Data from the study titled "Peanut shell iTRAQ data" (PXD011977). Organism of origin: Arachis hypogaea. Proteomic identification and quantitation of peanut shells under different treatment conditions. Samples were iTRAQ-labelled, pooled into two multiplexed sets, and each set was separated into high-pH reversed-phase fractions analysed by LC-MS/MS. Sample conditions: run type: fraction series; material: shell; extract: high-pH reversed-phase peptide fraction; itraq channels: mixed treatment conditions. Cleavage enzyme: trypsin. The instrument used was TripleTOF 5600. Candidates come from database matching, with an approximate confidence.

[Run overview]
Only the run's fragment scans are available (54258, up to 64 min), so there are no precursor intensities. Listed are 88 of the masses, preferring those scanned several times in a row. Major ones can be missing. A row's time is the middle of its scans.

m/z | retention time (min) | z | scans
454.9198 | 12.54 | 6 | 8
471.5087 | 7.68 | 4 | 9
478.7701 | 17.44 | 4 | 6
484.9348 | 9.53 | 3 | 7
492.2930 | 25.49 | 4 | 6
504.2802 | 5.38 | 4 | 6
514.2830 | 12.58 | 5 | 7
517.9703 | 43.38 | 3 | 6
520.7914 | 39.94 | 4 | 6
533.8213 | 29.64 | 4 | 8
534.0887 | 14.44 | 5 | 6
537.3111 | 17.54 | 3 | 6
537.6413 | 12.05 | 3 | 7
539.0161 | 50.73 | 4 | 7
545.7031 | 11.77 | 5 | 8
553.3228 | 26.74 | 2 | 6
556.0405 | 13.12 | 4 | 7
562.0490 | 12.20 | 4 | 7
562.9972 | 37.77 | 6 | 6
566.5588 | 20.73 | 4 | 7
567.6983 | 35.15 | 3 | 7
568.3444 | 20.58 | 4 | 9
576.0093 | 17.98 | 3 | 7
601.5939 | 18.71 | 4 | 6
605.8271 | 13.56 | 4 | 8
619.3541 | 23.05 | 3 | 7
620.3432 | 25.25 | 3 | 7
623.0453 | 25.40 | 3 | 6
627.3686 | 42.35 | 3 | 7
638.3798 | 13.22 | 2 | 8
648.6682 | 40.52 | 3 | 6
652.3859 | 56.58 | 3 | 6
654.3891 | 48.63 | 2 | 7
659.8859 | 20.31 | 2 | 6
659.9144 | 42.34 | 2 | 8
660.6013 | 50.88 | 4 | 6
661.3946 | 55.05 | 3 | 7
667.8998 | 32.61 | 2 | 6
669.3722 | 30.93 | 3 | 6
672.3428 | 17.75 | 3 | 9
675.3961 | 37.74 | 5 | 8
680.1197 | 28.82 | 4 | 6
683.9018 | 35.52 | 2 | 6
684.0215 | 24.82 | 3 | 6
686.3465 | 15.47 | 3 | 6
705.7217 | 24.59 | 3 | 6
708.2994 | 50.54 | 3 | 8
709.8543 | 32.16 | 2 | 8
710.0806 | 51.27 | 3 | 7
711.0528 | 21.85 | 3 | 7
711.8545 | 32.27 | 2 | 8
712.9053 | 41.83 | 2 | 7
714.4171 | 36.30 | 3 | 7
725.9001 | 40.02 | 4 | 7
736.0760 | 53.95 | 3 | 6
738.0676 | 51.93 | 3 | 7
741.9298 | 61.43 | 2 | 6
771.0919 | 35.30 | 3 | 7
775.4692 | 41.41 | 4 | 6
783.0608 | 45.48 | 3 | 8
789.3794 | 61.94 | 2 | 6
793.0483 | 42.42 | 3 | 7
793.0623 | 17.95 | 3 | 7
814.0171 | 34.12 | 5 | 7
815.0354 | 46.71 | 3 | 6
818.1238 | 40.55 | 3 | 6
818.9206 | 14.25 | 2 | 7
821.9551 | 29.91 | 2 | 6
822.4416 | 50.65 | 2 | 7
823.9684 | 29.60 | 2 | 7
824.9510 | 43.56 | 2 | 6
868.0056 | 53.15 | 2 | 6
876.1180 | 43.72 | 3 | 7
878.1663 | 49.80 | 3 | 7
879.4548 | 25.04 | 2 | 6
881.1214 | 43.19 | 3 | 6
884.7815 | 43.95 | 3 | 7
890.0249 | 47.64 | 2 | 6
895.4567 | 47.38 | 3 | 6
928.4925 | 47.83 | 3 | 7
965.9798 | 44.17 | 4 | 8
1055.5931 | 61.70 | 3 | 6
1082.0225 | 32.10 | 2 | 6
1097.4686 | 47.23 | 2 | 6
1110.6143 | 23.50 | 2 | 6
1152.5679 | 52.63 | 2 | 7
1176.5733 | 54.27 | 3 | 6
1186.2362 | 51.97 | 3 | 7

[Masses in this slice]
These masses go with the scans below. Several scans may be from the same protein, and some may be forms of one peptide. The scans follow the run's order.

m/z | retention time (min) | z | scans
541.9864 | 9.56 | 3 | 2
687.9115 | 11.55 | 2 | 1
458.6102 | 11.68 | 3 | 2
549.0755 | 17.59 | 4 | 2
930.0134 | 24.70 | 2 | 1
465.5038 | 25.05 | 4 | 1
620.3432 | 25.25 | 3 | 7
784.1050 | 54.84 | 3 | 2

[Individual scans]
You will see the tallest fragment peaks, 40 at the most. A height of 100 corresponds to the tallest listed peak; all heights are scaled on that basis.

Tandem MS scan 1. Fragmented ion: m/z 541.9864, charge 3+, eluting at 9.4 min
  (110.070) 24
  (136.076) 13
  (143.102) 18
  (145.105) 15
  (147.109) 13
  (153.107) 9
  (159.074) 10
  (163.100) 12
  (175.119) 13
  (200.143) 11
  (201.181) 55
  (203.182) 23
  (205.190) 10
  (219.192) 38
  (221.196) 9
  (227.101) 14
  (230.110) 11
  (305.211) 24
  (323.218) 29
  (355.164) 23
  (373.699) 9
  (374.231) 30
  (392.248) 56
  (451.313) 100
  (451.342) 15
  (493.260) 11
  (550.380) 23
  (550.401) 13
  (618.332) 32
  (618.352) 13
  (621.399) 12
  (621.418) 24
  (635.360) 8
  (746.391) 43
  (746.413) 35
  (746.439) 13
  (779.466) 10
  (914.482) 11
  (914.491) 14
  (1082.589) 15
Top hit: [+304.2054]-SPEQVSAAVK[+304.2054]
Match confidence: almost certain, 99%
From: Clathrin heavy chain (Ahy_A07g031850, A0A445C5B9)
Matched peaks:
y1 451.31
b4 746.39
b3 618.33
tag ion 305.21
y3 621.42
y2 550.38
int SAA 230.11
b6-H2O 914.48

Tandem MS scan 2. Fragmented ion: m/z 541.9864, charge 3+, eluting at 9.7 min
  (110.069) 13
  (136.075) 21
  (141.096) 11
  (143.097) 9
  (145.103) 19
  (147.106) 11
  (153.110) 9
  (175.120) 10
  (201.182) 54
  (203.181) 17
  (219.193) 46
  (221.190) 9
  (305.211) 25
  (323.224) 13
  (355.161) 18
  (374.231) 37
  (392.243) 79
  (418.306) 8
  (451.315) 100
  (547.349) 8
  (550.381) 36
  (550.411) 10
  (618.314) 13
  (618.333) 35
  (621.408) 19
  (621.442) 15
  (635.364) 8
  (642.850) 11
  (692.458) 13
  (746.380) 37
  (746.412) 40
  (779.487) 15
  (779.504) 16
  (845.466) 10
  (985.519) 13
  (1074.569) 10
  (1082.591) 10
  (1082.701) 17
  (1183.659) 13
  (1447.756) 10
Same precursor as scan 1 and at about the same time. The peaks in common include scan 1's b3, y1 and y2.
Top hit: [+304.2054]-SPEQVSAAVK[+304.2054]
Match confidence: almost certain, 99%
From: Clathrin heavy chain (Ahy_A07g031850, A0A445C5B9)
Matched peaks:
y1 451.32
b1 392.24
y2 550.38
b3 618.33
tag ion 305.21
int PEQ 355.16
y5 779.49
b7-H2O 985.52
y4 692.46
b8 1074.57
b5 845.47

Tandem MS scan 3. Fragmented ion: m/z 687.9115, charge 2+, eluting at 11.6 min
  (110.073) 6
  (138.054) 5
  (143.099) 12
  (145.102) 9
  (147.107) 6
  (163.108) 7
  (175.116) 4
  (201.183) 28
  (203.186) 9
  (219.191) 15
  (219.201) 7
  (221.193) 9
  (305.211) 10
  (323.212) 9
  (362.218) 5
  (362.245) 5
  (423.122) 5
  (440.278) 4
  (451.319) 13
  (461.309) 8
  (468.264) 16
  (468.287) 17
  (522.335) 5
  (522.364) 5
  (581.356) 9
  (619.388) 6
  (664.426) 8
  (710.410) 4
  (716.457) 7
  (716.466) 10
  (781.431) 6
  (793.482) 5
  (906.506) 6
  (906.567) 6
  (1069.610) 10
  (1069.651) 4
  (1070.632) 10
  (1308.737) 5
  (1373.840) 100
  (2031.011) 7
Top hit: [+304.2054]-YIEAAAK[+304.2054] isolated at M+1
Match confidence: highly likely, 90%
From: Clathrin heavy chain (Ahy_A07g031850, A0A445C5B9)
Matched peaks:
prec 1373.84
b1 468.29
y1 451.32
b2 581.36
y4 664.43
b4 781.43
y6 906.57
y2 522.36
y5 793.48
b3 710.41
a1 440.28

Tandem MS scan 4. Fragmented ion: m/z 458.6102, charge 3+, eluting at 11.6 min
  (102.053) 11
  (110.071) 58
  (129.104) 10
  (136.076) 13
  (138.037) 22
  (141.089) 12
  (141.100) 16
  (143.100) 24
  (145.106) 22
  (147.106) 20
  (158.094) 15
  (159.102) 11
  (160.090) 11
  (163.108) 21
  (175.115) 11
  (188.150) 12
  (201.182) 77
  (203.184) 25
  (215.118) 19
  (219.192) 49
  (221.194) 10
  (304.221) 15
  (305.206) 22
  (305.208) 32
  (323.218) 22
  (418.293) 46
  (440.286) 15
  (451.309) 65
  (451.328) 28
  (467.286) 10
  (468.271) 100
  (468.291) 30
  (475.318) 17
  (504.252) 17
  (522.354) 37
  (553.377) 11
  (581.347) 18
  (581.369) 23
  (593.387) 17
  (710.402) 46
Top hit: [+304.2054]-YIEAAAK[+304.2054]
Match confidence: almost certain, 99%
From: Clathrin heavy chain (Ahy_A07g031850, A0A445C5B9)
Matched peaks:
b1 468.27
b3 710.40
y2 522.35
b2 581.37
y3 593.39
a1 440.29
Imm-Y 136.08

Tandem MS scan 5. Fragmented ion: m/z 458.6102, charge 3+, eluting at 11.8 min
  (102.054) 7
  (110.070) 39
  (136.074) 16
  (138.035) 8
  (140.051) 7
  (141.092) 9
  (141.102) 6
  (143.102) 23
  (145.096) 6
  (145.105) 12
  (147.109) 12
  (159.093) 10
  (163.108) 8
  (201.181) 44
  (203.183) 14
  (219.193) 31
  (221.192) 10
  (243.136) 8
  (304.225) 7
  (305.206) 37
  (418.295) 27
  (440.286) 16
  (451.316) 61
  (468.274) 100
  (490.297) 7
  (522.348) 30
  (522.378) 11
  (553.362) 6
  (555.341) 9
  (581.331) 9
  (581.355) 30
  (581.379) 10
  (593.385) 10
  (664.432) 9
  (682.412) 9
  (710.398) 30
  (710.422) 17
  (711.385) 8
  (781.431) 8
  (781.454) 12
The same precursor as scan 4 and at about the same time. The peaks in common include that scan's b1, b2, b3, y2 and y3.
Top hit: [+304.2054]-YIEAAAK[+304.2054]
Match confidence: almost certain, 99%
From: Clathrin heavy chain (Ahy_A07g031850, A0A445C5B9)
Matched peaks:
b1 468.27
y1 451.32
b2 581.36
y2 522.35
b3 710.40
Imm-Y 136.07
a1 440.29
y3 593.39
y4 664.43
a3 682.41
b4 781.43
Imm-E 102.05
a2 553.36

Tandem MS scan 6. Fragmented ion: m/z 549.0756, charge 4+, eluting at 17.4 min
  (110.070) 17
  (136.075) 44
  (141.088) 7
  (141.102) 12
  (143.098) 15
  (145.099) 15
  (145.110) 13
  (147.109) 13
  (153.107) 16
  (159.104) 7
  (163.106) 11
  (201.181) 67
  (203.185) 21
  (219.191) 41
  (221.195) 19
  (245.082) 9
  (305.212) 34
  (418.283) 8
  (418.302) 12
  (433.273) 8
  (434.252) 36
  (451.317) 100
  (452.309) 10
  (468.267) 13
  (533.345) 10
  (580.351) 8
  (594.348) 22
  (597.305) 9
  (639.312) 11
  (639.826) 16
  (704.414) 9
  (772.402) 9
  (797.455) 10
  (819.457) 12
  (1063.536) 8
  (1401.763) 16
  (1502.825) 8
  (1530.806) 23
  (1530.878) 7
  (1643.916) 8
Top hit: [+304.2054]-EYTGK[+304.2054]VDELVK[+304.2054]
Match confidence: almost certain, 99%
From: Clathrin heavy chain (Ahy_A07g031850, A0A445C5B9)
Matched peaks:
y1 451.32
Imm-Y 136.08
b1 434.25
tag ion 305.21
b8 1530.81
b5++ 594.35
b7 1401.76
a8 1502.83
b9 1643.92

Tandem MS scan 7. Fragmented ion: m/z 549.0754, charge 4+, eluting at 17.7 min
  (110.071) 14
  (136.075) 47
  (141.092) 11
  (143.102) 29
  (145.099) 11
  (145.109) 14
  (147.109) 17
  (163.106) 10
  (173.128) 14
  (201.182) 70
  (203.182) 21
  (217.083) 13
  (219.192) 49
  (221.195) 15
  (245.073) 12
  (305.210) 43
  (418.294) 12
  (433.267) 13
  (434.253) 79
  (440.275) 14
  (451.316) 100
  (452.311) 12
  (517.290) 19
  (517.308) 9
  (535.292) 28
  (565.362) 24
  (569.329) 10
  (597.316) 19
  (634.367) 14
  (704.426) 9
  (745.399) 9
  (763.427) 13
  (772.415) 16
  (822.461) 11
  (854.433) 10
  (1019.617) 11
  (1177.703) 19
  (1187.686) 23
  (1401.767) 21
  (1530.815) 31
The same precursor as scan 6 and at about the same time. Shared peaks include scan 6's b1, b7, b8 and y1.
Top hit: [+304.2054]-EYTGK[+304.2054]VDELVK[+304.2054]
Match confidence: almost certain, 99%
From: Clathrin heavy chain (Ahy_A07g031850, A0A445C5B9)
Matched peaks:
y1 451.32
b1 434.25
Imm-Y 136.08
tag ion 305.21
b8 1530.82
b5 1187.69
b7 1401.77
b2 597.32
b9++ 822.46
a2 569.33
int GK[+304.2054]VD 704.43

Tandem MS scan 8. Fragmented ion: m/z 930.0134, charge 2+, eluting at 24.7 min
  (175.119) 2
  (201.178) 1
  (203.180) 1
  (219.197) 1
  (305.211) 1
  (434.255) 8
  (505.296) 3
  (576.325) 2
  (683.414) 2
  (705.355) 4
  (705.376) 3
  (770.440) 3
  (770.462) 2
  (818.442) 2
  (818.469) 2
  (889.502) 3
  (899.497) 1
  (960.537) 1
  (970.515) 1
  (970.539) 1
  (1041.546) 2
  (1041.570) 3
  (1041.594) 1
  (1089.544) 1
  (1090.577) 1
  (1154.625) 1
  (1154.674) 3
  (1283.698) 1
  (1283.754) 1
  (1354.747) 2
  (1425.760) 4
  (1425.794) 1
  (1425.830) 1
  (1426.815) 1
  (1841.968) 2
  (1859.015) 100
Top hit: [+304.2054]-EAAELAAESPQGILR
Match confidence: almost certain, 99%
From: Clathrin heavy chain (Ahy_A07g031850, A0A445C5B9)
Matched peaks:
b1 434.26
y14 1425.76
y11 1154.67
b2 505.30
b6 889.50
b4 705.38
y10 1041.57
y7 770.46
b3 576.33
b5 818.47
y1 175.12
y6 683.41
y13 1354.75
b7 960.54
y9 970.54
y12 1283.70
y8 899.50

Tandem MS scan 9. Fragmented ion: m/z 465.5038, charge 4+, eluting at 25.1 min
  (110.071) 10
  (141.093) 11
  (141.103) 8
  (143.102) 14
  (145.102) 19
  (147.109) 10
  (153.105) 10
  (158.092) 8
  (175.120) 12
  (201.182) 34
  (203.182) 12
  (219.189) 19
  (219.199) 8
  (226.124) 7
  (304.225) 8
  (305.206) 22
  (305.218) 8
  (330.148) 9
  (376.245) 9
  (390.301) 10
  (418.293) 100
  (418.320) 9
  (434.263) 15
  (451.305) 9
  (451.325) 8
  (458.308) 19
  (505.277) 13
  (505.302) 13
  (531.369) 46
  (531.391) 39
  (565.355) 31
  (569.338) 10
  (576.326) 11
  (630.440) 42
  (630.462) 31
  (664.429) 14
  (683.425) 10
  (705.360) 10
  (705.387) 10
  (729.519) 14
The same neutral mass as scan 8, in a different charge state and at about the same time. Shared peaks include scan 8's b1, b2, b3, b4, y1 and y6.
Top hit: [+304.2054]-EAAELAAESPQGILR
Match confidence: highly likely, 90%
From: Clathrin heavy chain (Ahy_A07g031850, A0A445C5B9)
Matched peaks:
y4 458.31
b1 434.26
b2 505.30
y1 175.12
b3 576.33
y5-NH3 569.34
b4 705.36
y6 683.43
y1-NH3 158.09

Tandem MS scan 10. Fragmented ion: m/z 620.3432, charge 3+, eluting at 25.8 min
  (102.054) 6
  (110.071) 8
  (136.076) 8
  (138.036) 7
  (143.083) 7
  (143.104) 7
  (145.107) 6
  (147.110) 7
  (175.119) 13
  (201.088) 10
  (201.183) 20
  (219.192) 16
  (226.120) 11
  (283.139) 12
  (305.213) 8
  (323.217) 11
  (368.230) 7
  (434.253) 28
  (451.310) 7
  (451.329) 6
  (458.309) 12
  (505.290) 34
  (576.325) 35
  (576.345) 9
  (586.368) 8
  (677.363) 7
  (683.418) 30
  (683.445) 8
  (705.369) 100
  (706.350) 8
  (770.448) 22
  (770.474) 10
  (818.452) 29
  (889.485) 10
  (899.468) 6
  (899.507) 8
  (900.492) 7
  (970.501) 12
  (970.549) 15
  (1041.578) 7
The same neutral mass as scan 8, in a different charge state. Shared peaks include that scan's b4, b5, b6, y1, y6, y7, y8 and y10.
Top hit: [+304.2054]-EAAELAAESPQGILR
Match confidence: almost certain, 99%
From: Clathrin heavy chain (Ahy_A07g031850, A0A445C5B9)
Matched peaks:
b4 705.37
b3 576.33
b2 505.29
y6 683.42
b5 818.45
b1 434.25
y7 770.45
y1 175.12
int PQG 283.14
y4 458.31
int PQ 226.12
b6 889.49
int AE 201.09
y5 586.37
y8 899.51
tag ion 305.21
y10 1041.58
Imm-E 102.05

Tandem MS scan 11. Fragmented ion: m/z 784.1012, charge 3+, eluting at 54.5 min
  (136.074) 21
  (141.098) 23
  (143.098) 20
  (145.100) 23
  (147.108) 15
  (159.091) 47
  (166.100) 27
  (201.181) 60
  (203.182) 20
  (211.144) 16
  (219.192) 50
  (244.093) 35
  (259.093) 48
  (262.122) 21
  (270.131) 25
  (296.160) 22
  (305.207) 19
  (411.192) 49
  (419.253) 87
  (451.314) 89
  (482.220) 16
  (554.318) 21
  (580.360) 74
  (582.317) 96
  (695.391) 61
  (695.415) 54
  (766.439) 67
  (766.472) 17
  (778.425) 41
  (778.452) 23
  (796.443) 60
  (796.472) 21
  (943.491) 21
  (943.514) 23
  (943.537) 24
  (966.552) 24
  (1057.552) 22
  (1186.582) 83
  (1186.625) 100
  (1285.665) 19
Top hit: [+304.2054]-NYLTFNEVVSLWEK[+304.2054]
Match confidence: almost certain, 99%
From: NmrA-like domain-containing protein (Ahy_Scaffold1g106741, A0A444WRT8)
Matched peaks:
b7 1186.63
b2 582.32
y1 451.31
b1 419.25
y2 580.36
y3 766.44
b3 695.39
b4 796.44
Imm-W 159.09
prec-NH3+++ 778.43
int NE 244.09
y5 966.55
b5 943.51
b4-H2O 778.45
b6 1057.55
a2 554.32
Imm-Y 136.07
b8 1285.67

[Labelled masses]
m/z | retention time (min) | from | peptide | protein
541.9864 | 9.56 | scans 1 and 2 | [+304.2054]-SPEQVSAAVK[+304.2054] | Clathrin heavy chain (A0A445C5B9)
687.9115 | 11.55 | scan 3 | [+304.2054]-YIEAAAK[+304.2054] isolated at M+1 | Clathrin heavy chain (A0A445C5B9)
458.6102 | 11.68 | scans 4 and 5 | [+304.2054]-YIEAAAK[+304.2054] | Clathrin heavy chain (A0A445C5B9)
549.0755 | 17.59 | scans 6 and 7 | [+304.2054]-EYTGK[+304.2054]VDELVK[+304.2054] | Clathrin heavy chain (A0A445C5B9)
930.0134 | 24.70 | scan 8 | [+304.2054]-EAAELAAESPQGILR | Clathrin heavy chain (A0A445C5B9)
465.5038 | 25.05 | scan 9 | [+304.2054]-EAAELAAESPQGILR | Clathrin heavy chain (A0A445C5B9)
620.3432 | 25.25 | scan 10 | [+304.2054]-EAAELAAESPQGILR | Clathrin heavy chain (A0A445C5B9)
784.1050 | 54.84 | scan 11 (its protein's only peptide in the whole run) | [+304.2054]-NYLTFNEVVSLWEK[+304.2054] | NmrA-like domain-containing protein (A0A444WRT8) (rests on one peptide)

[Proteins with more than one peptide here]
- Scans 1, 2, 3, 4, 5, 6, 7, 8, 9 and 10: 4 peptides of Clathrin heavy chain (Ahy_A07g031850, A0A445C5B9). These scans cover residues 392-406, 745-751, 998-1007 and 1619-1629 of its 1708 residues.